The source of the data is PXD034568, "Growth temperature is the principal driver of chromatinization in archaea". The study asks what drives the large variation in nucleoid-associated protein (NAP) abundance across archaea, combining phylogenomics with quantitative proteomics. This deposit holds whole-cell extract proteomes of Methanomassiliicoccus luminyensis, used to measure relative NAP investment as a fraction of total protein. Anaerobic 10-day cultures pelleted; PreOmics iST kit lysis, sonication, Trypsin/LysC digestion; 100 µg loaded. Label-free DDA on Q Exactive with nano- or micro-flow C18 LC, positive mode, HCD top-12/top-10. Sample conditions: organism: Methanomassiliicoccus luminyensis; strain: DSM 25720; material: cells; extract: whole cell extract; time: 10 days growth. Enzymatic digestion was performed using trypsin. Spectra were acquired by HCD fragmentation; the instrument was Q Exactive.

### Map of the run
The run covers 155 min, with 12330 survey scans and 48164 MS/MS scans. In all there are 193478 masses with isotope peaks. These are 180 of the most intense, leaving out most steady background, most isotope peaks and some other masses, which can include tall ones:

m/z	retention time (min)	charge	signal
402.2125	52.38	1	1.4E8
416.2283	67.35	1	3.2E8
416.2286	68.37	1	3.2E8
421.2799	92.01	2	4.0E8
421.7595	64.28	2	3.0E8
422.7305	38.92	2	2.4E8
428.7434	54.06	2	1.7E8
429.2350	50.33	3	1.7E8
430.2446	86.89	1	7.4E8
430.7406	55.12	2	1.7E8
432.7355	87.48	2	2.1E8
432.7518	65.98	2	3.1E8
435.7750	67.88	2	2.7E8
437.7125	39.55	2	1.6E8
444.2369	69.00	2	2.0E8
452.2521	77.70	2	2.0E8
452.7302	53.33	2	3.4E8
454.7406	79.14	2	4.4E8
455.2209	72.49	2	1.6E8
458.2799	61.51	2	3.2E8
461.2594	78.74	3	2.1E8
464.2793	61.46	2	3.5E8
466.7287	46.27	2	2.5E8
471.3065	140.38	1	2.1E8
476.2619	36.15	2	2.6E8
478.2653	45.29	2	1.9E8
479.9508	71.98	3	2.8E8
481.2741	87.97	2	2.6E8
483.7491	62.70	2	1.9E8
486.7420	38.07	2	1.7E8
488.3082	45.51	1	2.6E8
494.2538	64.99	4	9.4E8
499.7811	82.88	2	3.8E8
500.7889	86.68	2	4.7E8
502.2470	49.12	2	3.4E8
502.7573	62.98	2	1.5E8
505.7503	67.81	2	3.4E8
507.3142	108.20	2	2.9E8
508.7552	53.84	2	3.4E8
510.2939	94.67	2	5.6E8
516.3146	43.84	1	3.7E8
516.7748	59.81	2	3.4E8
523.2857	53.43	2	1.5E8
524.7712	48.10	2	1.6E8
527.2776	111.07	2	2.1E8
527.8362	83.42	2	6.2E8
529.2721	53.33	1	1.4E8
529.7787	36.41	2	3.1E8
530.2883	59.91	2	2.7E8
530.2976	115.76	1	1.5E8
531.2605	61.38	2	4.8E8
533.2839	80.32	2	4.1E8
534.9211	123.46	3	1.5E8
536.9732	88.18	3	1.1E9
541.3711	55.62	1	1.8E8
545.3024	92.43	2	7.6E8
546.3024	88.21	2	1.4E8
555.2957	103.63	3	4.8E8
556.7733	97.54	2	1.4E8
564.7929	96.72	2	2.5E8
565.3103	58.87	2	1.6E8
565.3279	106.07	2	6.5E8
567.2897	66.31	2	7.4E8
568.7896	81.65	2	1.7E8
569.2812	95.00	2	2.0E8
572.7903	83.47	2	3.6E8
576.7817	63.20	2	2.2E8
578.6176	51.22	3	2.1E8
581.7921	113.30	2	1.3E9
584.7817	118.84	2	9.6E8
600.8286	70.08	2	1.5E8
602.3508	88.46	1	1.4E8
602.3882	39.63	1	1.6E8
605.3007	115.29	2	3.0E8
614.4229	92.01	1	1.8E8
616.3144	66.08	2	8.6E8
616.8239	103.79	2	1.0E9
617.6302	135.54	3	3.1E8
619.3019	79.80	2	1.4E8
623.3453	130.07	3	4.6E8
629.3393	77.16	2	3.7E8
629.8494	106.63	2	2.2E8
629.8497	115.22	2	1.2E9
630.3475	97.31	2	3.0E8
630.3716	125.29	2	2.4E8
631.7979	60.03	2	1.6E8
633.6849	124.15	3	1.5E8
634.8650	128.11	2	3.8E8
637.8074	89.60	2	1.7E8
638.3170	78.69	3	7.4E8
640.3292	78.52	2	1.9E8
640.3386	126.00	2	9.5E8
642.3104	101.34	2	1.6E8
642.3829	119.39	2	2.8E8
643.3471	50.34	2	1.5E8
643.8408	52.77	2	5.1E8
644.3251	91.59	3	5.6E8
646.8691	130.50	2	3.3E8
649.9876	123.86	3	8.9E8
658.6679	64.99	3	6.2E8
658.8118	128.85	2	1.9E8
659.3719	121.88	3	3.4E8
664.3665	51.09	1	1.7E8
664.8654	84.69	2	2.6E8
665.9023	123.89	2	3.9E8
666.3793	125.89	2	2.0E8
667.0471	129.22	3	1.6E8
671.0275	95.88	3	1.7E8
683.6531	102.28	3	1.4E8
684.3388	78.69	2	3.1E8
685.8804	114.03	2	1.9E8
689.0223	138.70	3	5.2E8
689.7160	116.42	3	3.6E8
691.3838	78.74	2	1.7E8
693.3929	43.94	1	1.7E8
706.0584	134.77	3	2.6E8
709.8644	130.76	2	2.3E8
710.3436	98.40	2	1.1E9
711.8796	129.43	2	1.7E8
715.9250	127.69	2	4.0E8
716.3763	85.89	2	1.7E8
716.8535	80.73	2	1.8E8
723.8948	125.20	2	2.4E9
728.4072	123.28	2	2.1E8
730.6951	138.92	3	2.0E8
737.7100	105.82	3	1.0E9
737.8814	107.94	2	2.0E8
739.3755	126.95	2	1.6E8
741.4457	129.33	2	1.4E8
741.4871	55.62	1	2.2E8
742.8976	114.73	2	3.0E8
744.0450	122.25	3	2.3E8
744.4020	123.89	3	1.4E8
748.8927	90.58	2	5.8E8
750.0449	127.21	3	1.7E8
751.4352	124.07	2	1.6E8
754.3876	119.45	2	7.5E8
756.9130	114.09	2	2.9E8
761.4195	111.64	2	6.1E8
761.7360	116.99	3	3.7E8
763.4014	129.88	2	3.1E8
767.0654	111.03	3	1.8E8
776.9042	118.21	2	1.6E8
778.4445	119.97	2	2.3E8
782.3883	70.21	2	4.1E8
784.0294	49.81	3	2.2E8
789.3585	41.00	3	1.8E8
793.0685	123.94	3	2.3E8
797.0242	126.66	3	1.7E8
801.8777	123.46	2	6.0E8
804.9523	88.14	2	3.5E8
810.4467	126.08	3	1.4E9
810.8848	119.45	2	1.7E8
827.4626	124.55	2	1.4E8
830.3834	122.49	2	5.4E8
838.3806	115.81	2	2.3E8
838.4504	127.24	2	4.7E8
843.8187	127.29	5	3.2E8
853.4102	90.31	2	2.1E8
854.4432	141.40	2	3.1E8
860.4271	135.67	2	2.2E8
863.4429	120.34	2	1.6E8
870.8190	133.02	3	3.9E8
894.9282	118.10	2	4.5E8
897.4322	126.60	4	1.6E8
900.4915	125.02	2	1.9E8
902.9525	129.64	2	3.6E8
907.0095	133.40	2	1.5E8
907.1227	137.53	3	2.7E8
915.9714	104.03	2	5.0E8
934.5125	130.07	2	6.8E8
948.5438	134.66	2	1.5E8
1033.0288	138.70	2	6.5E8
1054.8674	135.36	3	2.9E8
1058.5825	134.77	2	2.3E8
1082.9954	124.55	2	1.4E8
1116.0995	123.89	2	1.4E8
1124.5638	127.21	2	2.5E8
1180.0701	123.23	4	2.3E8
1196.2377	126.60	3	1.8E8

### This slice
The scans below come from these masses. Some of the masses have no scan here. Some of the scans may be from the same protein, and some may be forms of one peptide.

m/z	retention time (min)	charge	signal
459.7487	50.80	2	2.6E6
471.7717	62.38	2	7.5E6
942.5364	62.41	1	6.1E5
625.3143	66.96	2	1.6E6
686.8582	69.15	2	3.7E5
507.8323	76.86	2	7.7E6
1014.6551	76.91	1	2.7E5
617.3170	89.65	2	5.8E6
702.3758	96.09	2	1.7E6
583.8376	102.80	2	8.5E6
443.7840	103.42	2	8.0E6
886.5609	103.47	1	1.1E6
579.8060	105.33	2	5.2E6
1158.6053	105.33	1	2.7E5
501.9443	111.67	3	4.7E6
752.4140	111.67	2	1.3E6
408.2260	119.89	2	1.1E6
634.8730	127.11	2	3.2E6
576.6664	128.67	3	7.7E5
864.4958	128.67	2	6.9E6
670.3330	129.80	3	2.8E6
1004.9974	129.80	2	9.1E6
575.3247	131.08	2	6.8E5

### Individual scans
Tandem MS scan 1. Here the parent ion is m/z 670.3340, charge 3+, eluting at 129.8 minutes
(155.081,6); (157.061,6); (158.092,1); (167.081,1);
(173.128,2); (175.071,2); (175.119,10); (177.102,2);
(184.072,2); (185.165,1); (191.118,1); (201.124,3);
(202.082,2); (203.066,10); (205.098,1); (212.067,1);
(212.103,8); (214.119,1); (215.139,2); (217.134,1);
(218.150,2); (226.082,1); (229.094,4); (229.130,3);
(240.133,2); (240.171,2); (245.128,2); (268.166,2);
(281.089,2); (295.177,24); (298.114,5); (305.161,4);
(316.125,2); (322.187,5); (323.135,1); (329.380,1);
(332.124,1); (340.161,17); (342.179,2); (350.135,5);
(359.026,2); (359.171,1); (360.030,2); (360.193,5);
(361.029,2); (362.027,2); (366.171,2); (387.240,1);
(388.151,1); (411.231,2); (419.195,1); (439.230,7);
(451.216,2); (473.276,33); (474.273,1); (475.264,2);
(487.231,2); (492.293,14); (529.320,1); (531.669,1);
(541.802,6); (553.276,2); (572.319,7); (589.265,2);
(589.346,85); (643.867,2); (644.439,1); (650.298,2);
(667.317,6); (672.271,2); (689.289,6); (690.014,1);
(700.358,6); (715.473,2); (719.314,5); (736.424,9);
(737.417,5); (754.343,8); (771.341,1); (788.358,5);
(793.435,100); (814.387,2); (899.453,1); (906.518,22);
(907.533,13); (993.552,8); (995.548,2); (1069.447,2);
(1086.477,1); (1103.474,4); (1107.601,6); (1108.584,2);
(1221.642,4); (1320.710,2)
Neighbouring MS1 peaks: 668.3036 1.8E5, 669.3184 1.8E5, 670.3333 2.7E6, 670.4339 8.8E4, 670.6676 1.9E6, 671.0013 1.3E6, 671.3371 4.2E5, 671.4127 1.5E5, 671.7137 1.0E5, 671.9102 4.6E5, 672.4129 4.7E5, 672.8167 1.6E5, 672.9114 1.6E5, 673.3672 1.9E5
Best match: SDFPNQVNNSLGFPGIFR
Estimated probability: 99%
Matched peaks: 175.12 y1+; 322.19 y2+; 492.29 y4+; 589.35 y5+; 295.18 y5++; 736.42 y6+; 793.44 y7+; 906.52 y8+; 993.55 y9+; 1107.60 y10+; 1221.64 y11+; 1320.71 y12+; 203.07 b2+; 350.14 b3+; 689.29 b6+; 788.36 b7+; 1103.47 b10+; 158.09 y1-NH3+; 305.16 y2-NH3+; 475.26 y4-NH3+; 572.32 y5-NH3+; 360.19 y6-NH3++; 332.12 b3-H2O+; 672.27 b6-NH3+; 771.34 b7-NH3+; 175.07 a2+; 155.08 internal-PG; 173.13 internal-SL-CO; 177.10 internal-GF-CO; 184.07 internal-NS-H2O; 201.12 internal-SL; 202.08 internal-NS; 205.10 internal-GF; 212.10 internal-PN; 214.12 internal-VN; 217.13 internal-FP-CO; 229.09 internal-NN; 245.13 internal-FP; 268.17 internal-PGI; 298.11 internal-NNS-H2O; 316.13 internal-NNS; 340.16 internal-PNQ; 342.18 internal-NQV; 359.17 internal-FPN; 439.23 internal-PNQV; 487.23 internal-FPNQ; 553.28 internal-PNQVN; 667.32 internal-PNQVNN

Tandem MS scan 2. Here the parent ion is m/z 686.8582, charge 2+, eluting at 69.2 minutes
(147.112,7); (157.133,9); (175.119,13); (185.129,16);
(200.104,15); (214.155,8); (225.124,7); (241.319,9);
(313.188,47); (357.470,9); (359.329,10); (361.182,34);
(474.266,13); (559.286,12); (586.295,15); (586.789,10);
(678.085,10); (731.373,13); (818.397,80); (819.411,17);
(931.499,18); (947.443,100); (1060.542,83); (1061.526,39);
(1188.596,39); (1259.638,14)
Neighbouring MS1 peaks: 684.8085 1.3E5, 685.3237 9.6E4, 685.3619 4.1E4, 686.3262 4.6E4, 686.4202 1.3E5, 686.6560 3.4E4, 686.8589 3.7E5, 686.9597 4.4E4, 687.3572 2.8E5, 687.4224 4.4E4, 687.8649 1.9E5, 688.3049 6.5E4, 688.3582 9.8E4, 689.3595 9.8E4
Best match: IAQLESEQIGER
Estimated probability: 99%
Matched peaks: 175.12 y1+; 361.18 y3+; 474.27 y4+; 731.37 y6+; 818.40 y7+; 947.44 y8+; 1060.54 y9+; 1188.60 y10+; 1259.64 y11+; 185.13 b2+; 313.19 b3+; 157.13 a2+; 200.10 internal-AQ

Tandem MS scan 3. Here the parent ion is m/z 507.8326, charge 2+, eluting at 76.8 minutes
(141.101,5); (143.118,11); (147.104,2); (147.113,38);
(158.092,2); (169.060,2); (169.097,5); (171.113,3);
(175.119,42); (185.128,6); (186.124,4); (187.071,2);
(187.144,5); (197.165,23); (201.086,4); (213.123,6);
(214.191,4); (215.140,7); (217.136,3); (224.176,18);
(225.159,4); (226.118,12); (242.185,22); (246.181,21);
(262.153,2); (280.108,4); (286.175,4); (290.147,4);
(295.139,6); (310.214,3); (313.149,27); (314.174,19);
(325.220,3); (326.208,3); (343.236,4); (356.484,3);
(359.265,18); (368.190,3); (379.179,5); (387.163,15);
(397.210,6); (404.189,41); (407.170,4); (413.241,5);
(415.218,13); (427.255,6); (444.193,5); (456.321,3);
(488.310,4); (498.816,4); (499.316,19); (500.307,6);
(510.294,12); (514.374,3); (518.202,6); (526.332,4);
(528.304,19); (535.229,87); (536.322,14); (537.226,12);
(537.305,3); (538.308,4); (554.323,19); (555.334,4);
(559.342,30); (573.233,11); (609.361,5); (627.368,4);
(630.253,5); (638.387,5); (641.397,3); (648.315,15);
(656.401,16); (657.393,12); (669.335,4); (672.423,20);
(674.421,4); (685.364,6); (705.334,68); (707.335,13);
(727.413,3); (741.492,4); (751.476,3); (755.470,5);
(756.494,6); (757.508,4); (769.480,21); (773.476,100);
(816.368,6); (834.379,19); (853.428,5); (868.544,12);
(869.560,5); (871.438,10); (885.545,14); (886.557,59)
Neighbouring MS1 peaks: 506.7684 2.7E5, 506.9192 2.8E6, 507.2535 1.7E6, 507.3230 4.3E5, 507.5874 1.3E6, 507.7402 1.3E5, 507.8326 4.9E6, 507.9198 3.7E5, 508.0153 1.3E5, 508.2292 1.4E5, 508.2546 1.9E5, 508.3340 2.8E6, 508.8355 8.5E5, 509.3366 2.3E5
Best match: KLTIAELVK
Estimated probability: 99%
Matched peaks: 147.11 y1+; 246.18 y2+; 359.27 y3+; 488.31 y4+; 559.34 y5+; 672.42 y6+; 773.48 y7+; 886.56 y8+; 242.19 b2+; 343.24 b3+; 456.32 b4+; 656.40 b6+; 769.48 b7+; 868.54 b8+; 755.47 y7-H2O+; 224.18 b2-H2O+; 225.16 b2-NH3+; 325.22 b3-H2O+; 326.21 b3-NH3+; 638.39 b6-H2O+; 751.48 b7-H2O+; 214.19 a2+; 498.82 precursor-H2O++; 499.32 precursor-NH3++; 286.18 internal-TIA; 413.24 internal-AELV; 415.22 internal-TIAE; 427.26 internal-IAEL

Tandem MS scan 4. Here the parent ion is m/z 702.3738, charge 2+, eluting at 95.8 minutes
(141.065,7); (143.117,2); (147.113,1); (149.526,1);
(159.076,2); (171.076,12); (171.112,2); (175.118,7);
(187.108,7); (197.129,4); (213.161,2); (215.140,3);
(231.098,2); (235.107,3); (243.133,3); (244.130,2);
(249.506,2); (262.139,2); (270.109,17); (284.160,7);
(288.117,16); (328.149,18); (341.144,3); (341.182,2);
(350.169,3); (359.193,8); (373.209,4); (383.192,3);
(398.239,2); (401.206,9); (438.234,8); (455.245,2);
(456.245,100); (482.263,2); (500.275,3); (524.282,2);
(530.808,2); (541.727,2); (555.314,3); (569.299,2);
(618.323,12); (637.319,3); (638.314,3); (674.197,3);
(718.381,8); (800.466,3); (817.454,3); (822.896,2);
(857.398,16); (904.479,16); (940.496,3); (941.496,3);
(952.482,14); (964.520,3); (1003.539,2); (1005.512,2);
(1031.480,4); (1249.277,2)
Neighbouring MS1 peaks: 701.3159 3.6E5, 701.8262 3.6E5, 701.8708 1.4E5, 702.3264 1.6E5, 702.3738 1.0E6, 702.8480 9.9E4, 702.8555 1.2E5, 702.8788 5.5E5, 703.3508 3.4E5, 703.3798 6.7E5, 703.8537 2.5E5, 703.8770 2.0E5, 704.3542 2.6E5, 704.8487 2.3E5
Best match: GTELVSVYVPPDK
Estimated probability: 99%
Matched peaks: 147.11 y1+; 262.14 y2+; 359.19 y3+; 456.25 y4+; 555.31 y5+; 718.38 y6+; 817.45 y7+; 904.48 y8+; 1003.54 y9+; 159.08 b2+; 288.12 b3+; 401.21 b4+; 500.28 b5+; 244.13 y2-H2O+; 341.18 y3-H2O+; 438.23 y4-H2O+; 141.07 b2-H2O+; 270.11 b3-H2O+; 383.19 b4-H2O+; 482.26 b5-H2O+; 569.30 b6-H2O+; 373.21 a4+; 187.11 internal-VS; 197.13 internal-VP; 213.16 internal-LV; 215.14 internal-EL-CO; 231.10 internal-TE; 243.13 internal-EL; 350.17 internal-SVY

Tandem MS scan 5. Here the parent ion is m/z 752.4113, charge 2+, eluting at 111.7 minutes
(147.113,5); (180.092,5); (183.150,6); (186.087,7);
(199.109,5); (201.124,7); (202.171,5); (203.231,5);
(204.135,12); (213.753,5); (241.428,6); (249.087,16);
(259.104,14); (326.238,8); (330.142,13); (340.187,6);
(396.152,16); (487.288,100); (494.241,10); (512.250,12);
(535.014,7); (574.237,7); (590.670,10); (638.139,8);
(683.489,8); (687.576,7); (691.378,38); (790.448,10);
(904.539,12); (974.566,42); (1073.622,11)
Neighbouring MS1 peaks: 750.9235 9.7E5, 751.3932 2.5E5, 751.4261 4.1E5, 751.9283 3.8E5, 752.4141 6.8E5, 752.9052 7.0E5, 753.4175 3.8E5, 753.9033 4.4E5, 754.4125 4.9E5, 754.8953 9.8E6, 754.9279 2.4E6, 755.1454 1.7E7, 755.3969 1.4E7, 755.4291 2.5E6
Best match: SGNATVALVGFPSVGK
Estimated probability: 99%
Matched peaks: 147.11 y1+; 204.14 y2+; 487.29 y5+; 691.38 y7+; 790.45 y8+; 974.57 y10+; 259.10 b3+; 330.14 b4+; 512.25 b6-H2O+; 186.09 internal-NA; 201.12 internal-TV

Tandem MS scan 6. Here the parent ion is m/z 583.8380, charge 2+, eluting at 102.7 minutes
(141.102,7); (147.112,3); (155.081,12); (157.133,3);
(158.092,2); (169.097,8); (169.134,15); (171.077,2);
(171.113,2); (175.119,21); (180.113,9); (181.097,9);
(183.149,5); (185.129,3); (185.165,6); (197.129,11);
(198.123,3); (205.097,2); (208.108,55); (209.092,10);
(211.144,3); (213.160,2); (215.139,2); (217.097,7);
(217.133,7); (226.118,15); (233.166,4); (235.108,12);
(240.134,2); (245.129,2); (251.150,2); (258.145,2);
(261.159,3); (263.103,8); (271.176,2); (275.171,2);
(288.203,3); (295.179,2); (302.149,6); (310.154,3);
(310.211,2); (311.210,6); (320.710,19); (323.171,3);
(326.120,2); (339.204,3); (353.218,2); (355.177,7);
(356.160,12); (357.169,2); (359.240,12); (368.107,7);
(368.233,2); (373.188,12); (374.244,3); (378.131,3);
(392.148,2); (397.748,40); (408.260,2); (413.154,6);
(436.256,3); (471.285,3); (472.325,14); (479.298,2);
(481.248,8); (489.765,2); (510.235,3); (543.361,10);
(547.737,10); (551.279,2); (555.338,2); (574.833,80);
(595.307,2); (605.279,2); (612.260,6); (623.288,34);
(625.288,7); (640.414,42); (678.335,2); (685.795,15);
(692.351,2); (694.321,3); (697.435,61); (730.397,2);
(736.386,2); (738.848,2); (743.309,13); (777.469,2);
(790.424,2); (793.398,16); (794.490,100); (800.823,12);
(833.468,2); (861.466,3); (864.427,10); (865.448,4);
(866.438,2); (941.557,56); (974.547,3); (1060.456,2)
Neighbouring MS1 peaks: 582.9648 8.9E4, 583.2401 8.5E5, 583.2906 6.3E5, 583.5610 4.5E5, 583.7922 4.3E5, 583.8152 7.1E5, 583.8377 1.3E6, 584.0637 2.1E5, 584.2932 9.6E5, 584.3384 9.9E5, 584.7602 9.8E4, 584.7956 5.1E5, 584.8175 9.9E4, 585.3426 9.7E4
Best match: QPFPGPALAIR
Estimated probability: 99%
Matched peaks: 175.12 y1+; 288.20 y2+; 359.24 y3+; 472.33 y4+; 543.36 y5+; 640.41 y6+; 320.71 y6++; 697.44 y7+; 794.49 y8+; 397.75 y8++; 941.56 y9+; 471.29 y9++; 226.12 b2+; 373.19 b3+; 158.09 y1-NH3+; 271.18 y2-NH3+; 777.47 y8-NH3+; 208.11 b2-H2O+; 209.09 b2-NH3+; 355.18 b3-H2O+; 356.16 b3-NH3+; 510.24 b5-NH3+; 790.42 b8-H2O+; 861.47 b9-H2O+; 974.55 b10-H2O+; 198.12 a2+; 574.83 precursor-H2O++; 141.10 internal-PA-CO; 155.08 internal-PG; 157.13 internal-AL-CO; 169.10 internal-PA; 185.13 internal-AL; 217.13 internal-PF-CO; 245.13 internal-PF; 302.15 internal-FPG; 323.17 internal-PGPA; 339.20 internal-GPAL; 353.22 internal-PALA; 436.26 internal-PGPAL

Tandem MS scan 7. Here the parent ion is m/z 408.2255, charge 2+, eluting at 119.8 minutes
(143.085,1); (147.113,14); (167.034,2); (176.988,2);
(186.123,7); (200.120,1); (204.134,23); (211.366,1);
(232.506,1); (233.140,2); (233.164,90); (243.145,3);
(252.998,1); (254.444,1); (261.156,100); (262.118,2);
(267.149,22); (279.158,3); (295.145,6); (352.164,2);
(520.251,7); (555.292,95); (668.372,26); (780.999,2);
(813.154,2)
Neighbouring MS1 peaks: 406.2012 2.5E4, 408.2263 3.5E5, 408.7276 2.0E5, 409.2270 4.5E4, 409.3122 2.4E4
Best match: FLFFGGK
Estimated probability: 98%
Matched peaks: 147.11 y1+; 204.13 y2+; 668.37 y6+; 261.16 b2+; 555.29 b4+; 186.12 y2-H2O+; 243.15 b2-H2O+; 233.16 a2+; 262.12 internal-FGG; 352.16 internal-FFG

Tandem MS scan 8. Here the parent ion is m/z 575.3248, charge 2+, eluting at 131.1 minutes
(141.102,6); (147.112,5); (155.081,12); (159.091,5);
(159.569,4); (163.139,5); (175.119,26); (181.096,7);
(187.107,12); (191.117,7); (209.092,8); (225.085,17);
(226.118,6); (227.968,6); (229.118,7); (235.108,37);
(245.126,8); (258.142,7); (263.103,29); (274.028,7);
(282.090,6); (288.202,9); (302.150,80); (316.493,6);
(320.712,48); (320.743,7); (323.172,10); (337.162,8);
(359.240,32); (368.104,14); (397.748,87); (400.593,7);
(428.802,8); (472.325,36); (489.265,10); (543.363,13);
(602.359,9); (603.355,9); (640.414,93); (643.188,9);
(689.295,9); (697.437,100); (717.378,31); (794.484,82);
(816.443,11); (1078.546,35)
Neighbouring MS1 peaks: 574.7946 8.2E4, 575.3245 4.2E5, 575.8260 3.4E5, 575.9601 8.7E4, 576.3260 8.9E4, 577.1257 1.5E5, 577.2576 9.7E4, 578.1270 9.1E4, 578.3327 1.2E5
Relative to scan 6, this peptide measures about 17.03 Da lighter. The peaks in common include scan 6's y3+, y4+, y5+, y6+, y6++, y7+, y8+ and y8++. Shifted by that mass: that scan's b2+ to 209.09.
Best match: (pyro)-QPFPGPALAIR
Estimated probability: 99%
Matched peaks: 175.12 y1+; 288.20 y2+; 359.24 y3+; 472.33 y4+; 543.36 y5+; 640.41 y6+; 320.71 y6++; 697.44 y7+; 794.48 y8+; 397.75 y8++; 209.09 b2+; 181.10 a2+; 155.08 internal-PG; 226.12 internal-GPA; 245.13 internal-PF; 302.15 internal-FPG; 323.17 internal-PGPA

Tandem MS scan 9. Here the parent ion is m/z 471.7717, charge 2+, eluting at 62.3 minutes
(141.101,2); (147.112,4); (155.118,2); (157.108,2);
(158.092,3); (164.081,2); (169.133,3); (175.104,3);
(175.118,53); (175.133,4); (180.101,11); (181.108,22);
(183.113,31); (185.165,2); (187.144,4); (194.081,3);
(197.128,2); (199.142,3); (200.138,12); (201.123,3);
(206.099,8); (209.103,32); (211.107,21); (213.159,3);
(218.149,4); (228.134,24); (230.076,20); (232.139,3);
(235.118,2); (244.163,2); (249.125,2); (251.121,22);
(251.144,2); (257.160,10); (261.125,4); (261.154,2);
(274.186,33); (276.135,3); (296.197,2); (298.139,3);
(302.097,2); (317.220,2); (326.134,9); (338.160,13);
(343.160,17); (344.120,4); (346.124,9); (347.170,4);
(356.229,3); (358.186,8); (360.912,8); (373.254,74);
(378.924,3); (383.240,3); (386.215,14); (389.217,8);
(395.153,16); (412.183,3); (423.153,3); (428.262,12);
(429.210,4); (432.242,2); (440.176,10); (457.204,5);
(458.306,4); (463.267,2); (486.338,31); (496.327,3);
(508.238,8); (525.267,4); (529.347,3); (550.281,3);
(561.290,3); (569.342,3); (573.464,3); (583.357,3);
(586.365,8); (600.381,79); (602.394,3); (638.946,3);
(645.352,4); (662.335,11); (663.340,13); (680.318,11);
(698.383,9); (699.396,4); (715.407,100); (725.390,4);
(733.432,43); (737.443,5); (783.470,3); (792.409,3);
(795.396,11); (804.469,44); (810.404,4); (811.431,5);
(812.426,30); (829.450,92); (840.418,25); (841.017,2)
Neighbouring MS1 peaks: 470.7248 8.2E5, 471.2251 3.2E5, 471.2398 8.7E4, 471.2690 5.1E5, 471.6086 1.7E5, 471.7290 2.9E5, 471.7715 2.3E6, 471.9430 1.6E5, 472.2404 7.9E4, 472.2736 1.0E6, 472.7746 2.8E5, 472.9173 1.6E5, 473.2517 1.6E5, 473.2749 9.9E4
Best match: LNDNIVVR
Estimated probability: 99%
Matched peaks: 175.12 y1+; 274.19 y2+; 373.25 y3+; 486.34 y4+; 600.38 y5+; 715.41 y6+; 829.45 y7+; 228.13 b2+; 343.16 b3+; 457.20 b4+; 157.11 y1-H2O+; 158.09 y1-NH3+; 257.16 y2-NH3+; 356.23 y3-NH3+; 583.36 y5-NH3+; 698.38 y6-NH3+; 812.43 y7-NH3+; 211.11 b2-NH3+; 326.13 b3-NH3+; 440.18 b4-NH3+; 200.14 a2+; 429.21 a4+; 185.17 internal-IV-CO; 199.14 internal-VV; 213.16 internal-IV; 230.08 internal-ND; 344.12 internal-NDN

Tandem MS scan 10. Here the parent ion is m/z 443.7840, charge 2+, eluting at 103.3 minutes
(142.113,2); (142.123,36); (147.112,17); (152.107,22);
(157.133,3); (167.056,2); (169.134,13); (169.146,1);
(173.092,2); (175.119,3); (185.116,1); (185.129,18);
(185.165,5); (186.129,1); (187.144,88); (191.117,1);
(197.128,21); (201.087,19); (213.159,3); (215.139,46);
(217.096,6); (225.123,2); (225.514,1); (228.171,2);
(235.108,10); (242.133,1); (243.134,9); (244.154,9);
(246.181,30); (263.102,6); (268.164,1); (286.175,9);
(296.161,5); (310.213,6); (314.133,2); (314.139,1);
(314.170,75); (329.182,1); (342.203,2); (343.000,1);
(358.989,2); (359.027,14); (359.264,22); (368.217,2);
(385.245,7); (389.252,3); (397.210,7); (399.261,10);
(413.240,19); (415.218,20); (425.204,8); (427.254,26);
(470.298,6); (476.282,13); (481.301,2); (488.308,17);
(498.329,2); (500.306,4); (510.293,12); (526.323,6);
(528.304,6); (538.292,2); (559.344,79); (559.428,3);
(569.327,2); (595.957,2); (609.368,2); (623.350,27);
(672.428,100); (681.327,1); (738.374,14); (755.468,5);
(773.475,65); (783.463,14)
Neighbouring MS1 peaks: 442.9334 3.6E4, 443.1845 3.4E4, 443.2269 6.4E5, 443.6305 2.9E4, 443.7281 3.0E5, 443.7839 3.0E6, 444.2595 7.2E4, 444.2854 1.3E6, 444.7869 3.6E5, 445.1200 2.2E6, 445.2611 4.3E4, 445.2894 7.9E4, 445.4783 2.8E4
Compared with scan 3, this peptide measures about 128.10 Da lighter. Shared peaks include scan 3's y1+, y2+, y3+, y4+, y5+, y6+ and y7+. Moved by the same mass: scan 3's b3+ to 215.14 (b2+ here), b6+ to 528.30 (b5+ here).
Best match: LTIAELVK
Estimated probability: 99%
Matched peaks: 147.11 y1+; 246.18 y2+; 359.26 y3+; 488.31 y4+; 559.34 y5+; 672.43 y6+; 773.48 y7+; 215.14 b2+; 399.26 b4+; 528.30 b5+; 228.17 y2-H2O+; 470.30 y4-H2O+; 755.47 y7-H2O+; 197.13 b2-H2O+; 310.21 b3-H2O+; 510.29 b5-H2O+; 187.14 a2+; 500.31 a5+; 157.13 internal-IA-CO; 173.09 internal-AE-CO; 185.13 internal-IA; 185.17 internal-LV-CO; 201.09 internal-AE; 213.16 internal-LV; 225.12 internal-EL-H2O; 243.13 internal-EL; 268.16 internal-TIA-H2O; 286.18 internal-TIA; 296.16 internal-IAE-H2O; 314.17 internal-IAE; 342.20 internal-ELV; 413.24 internal-AELV; 415.22 internal-TIAE; 427.25 internal-IAEL

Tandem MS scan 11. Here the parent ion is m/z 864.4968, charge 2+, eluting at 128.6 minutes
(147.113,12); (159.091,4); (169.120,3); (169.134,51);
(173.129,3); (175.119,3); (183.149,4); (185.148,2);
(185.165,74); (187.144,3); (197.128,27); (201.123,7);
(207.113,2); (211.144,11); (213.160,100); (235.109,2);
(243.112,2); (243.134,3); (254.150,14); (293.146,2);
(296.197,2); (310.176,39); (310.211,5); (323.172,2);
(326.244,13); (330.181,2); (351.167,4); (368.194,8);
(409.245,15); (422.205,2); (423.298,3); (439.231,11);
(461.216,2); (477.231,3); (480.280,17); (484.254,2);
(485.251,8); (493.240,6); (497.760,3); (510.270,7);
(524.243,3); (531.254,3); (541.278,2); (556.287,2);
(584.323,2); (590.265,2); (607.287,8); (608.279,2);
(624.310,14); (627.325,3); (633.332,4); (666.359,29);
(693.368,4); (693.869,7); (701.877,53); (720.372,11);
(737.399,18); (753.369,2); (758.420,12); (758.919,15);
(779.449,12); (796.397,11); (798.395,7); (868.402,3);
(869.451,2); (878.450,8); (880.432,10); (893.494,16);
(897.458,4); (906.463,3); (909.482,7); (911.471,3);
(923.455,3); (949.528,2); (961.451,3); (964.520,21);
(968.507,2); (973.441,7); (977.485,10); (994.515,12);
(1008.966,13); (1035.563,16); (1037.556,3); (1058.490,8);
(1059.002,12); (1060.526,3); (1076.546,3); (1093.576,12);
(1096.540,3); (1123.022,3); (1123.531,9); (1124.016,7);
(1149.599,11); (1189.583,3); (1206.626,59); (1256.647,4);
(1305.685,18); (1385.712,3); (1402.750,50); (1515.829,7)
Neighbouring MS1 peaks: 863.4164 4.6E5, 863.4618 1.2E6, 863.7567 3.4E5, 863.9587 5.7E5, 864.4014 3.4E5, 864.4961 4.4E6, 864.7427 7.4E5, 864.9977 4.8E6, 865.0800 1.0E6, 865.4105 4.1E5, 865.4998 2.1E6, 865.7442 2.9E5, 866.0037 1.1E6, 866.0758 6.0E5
Best match: VILPVGNAANIWAVYK
Estimated probability: 99%
Matched peaks: 147.11 y1+; 310.18 y2+; 409.25 y3+; 480.28 y4+; 666.36 y5+; 779.45 y6+; 893.49 y7+; 964.52 y8+; 1035.56 y9+; 1149.60 y10+; 1206.63 y11+; 1305.69 y12+; 1402.75 y13+; 701.88 y13++; 1515.83 y14+; 758.42 y14++; 213.16 b2+; 326.24 b3+; 423.30 b4+; 293.15 y2-NH3+; 1385.71 y13-NH3+; 693.37 y13-NH3++; 185.17 a2+; 169.13 internal-PV-CO; 183.15 internal-LP-CO; 197.13 internal-PV; 211.14 internal-LP; 254.15 internal-PVG; 310.21 internal-LPV; 368.19 internal-PVGN; 439.23 internal-PVGNA; 485.25 internal-ANIW; 510.27 internal-PVGNAA; 159.09 Imm-W; 758.92 y14++ isotope

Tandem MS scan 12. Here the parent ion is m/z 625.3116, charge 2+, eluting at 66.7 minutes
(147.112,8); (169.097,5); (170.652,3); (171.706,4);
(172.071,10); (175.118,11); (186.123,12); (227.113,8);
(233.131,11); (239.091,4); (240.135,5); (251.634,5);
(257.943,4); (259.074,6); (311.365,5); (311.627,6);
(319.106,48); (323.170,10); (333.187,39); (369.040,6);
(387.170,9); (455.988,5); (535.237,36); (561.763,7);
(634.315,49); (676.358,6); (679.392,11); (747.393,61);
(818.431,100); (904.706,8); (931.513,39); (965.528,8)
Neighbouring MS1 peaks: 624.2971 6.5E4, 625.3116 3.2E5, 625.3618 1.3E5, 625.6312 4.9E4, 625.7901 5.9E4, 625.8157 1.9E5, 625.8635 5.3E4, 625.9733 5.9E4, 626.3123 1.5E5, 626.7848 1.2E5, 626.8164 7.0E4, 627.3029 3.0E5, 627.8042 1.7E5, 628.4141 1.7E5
Best match: GNM(ox)IAIVSDGTR
Estimated probability: 99%
Matched peaks: 175.12 y1+; 333.19 y3+; 535.24 y5+; 634.32 y6+; 747.39 y7+; 818.43 y8+; 931.51 y9+; 172.07 b2+; 319.11 b3+

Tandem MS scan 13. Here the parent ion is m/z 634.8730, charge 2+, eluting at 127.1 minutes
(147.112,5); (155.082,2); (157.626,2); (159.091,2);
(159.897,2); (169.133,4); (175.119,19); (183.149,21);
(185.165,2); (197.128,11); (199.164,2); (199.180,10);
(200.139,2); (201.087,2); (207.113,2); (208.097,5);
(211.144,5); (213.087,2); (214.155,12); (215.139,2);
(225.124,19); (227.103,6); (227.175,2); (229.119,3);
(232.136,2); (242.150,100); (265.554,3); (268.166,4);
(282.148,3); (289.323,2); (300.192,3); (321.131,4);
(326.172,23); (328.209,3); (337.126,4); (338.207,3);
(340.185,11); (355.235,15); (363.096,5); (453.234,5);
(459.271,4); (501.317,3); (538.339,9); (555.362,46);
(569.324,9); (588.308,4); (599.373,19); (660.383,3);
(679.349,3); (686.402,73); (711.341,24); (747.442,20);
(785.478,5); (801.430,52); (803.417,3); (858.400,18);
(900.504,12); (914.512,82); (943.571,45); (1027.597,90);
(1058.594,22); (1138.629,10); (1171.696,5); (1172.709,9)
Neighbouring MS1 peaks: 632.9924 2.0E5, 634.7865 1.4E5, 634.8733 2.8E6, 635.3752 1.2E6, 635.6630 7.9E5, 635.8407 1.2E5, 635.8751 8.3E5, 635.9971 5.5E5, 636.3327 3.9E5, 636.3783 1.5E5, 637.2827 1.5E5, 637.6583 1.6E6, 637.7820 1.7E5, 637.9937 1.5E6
Best match: IQILDMPGLIR
Estimated probability: 99%
Matched peaks: 175.12 y1+; 555.36 y5+; 686.40 y6+; 801.43 y7+; 914.51 y8+; 1027.60 y9+; 242.15 b2+; 355.24 b3+; 538.34 y5-NH3+; 1138.63 y10-NH3+; 569.32 y10-H2O++; 225.12 b2-NH3+; 338.21 b3-NH3+; 214.16 a2+; 155.08 internal-PG; 199.18 internal-IL-CO; 227.18 internal-IL; 229.12 internal-LD; 268.17 internal-PGL

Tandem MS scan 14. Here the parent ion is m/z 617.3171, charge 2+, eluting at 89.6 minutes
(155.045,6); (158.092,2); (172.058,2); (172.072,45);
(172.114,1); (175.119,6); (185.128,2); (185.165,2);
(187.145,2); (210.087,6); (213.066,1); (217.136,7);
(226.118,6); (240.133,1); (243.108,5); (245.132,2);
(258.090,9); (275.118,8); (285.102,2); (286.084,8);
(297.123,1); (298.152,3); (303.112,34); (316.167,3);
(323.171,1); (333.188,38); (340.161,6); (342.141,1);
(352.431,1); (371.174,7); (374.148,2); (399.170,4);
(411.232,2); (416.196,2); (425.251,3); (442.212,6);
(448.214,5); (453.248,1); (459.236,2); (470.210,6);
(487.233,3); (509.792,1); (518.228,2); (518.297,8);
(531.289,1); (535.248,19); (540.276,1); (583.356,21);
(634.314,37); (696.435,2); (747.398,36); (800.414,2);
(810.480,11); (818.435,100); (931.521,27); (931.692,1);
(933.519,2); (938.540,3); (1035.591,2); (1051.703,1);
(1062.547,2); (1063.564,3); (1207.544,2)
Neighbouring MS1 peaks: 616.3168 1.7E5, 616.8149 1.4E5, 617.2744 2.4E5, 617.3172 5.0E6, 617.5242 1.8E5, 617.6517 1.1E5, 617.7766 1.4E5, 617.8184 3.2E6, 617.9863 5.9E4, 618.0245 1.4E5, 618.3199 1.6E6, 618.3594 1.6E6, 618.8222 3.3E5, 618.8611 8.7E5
Against scan 12, the neutral mass is about 15.99 Da lighter. Shared peaks include that scan's b2+, y1+, y3+, y5+, y6+, y7+, y8+ and y9+. Shifted by that mass: scan 12's b3+ to 303.11.
Best match: GNMIAIVSDGTR
Estimated probability: 99%
Matched peaks: 175.12 y1+; 333.19 y3+; 448.21 y4+; 535.25 y5+; 634.31 y6+; 747.40 y7+; 818.44 y8+; 931.52 y9+; 172.07 b2+; 303.11 b3+; 416.20 b4+; 487.23 b5+; 158.09 y1-NH3+; 155.05 b2-NH3+; 285.10 b3-H2O+; 286.08 b3-NH3+; 399.17 b4-NH3+; 470.21 b5-NH3+; 275.12 a3+; 459.24 a5+; 185.13 internal-IA; 217.14 internal-MI-CO; 245.13 internal-MI; 316.17 internal-MIA

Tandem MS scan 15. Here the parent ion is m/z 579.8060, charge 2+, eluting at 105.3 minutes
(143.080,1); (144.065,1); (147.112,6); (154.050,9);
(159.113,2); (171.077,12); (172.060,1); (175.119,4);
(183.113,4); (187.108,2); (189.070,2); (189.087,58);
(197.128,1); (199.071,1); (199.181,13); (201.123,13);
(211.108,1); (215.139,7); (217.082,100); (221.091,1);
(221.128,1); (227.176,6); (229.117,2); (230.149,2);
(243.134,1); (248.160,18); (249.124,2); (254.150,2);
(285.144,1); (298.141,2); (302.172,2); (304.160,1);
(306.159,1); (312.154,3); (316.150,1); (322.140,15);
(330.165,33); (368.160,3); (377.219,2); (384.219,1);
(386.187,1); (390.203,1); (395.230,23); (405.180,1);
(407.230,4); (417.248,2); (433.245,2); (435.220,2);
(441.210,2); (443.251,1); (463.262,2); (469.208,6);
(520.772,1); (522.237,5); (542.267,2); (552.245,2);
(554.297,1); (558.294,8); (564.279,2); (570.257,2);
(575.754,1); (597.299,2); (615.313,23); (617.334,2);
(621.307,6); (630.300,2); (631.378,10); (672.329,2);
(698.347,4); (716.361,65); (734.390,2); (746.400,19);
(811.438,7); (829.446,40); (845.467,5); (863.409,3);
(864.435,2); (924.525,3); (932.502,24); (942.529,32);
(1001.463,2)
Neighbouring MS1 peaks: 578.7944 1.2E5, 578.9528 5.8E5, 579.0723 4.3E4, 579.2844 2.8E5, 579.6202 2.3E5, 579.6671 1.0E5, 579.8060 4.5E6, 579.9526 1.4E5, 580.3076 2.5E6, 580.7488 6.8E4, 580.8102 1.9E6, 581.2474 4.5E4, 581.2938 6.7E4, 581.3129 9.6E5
Best match: SELLTGYFTK
Estimated probability: 99%
Matched peaks: 147.11 y1+; 248.16 y2+; 395.23 y3+; 558.29 y4+; 615.31 y5+; 716.36 y6+; 829.45 y7+; 942.53 y8+; 217.08 b2+; 330.17 b3+; 443.25 b4+; 230.15 y2-H2O+; 377.22 y3-H2O+; 597.30 y5-H2O+; 698.35 y6-H2O+; 811.44 y7-H2O+; 924.53 y8-H2O+; 199.07 b2-H2O+; 312.15 b3-H2O+; 189.09 a2+; 302.17 a3+; 197.13 internal-LT-H2O; 199.18 internal-LL-CO; 215.14 internal-LT; 221.09 internal-GY; 221.13 internal-FT-CO; 227.18 internal-LL; 243.13 internal-EL; 249.12 internal-FT; 322.14 internal-TGY; 368.16 internal-GYF; 435.22 internal-LTGY; 469.21 internal-TGYF

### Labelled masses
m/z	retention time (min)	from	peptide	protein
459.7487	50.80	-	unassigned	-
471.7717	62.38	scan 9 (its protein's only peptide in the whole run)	LNDNIVVR	Zinc ribbon domain protein (A0A1N5UXY0) (rests on one peptide)
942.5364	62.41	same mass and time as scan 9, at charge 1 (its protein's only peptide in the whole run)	LNDNIVVR	Zinc ribbon domain protein (A0A1N5UXY0) (rests on one peptide)
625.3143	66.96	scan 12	GNM(ox)IAIVSDGTR	NADP-dependent malic enzyme (R9T8J1)
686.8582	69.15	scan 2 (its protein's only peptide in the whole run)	IAQLESEQIGER	Site-specific recombinase for integration and excision (R9TAJ0) (rests on one peptide)
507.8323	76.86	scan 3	KLTIAELVK	rpl18e
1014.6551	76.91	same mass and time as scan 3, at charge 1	KLTIAELVK	rpl18e
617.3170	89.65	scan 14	GNMIAIVSDGTR	NADP-dependent malic enzyme (R9T8J1)
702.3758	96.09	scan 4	GTELVSVYVPPDK	prf1
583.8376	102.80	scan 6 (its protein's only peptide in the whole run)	QPFPGPALAIR	guaAB (rests on one peptide)
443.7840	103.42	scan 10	LTIAELVK	rpl18e
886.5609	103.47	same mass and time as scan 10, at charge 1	LTIAELVK	rpl18e
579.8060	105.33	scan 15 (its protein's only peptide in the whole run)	SELLTGYFTK	nadE (rests on one peptide)
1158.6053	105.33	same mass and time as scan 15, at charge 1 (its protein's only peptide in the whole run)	SELLTGYFTK	nadE (rests on one peptide)
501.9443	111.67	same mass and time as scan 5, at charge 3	SGNATVALVGFPSVGK	Small GTP-binding protein domain protein (R9T7Q7)
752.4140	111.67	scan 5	SGNATVALVGFPSVGK	Small GTP-binding protein domain protein (R9T7Q7)
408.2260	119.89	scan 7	FLFFGGK	Arsenite efflux ATP-binding protein ArsA (R9T5Z1)
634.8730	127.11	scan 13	IQILDMPGLIR	Small GTP-binding protein domain protein (R9T7Q7)
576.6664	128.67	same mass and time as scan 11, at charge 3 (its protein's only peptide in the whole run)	VILPVGNAANIWAVYK	Threonine synthase (M9SGK0) (rests on one peptide)
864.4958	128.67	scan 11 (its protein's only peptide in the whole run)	VILPVGNAANIWAVYK	Threonine synthase (M9SGK0) (rests on one peptide)
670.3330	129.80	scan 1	SDFPNQVNNSLGFPGIFR	NADP-dependent malic enzyme (R9T8J1)
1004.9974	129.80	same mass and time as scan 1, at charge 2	SDFPNQVNNSLGFPGIFR	NADP-dependent malic enzyme (R9T8J1)
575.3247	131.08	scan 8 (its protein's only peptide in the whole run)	(pyro)-QPFPGPALAIR	guaAB (rests on one peptide)

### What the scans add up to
- Scans 1, 12 and 14: 2 peptides of NADP-dependent malic enzyme (MMINT_19680, R9T8J1, Methanomassiliicoccus intestinalis). These scans cover residues 75-86 and 329-346 of its 447 residues.
- Scans 3 and 10: 2 peptides of Large ribosomal subunit protein eL18 (rpl18e, R9T7N2, Methanomassiliicoccus intestinalis). These scans cover residues 100-108 of its 120 residues.
- Scans 5 and 13: 2 peptides of Small GTP-binding protein domain protein (MMINT_14220, R9T7Q7, Methanomassiliicoccus intestinalis). These scans cover residues 62-77 and 113-123 of its 371 residues.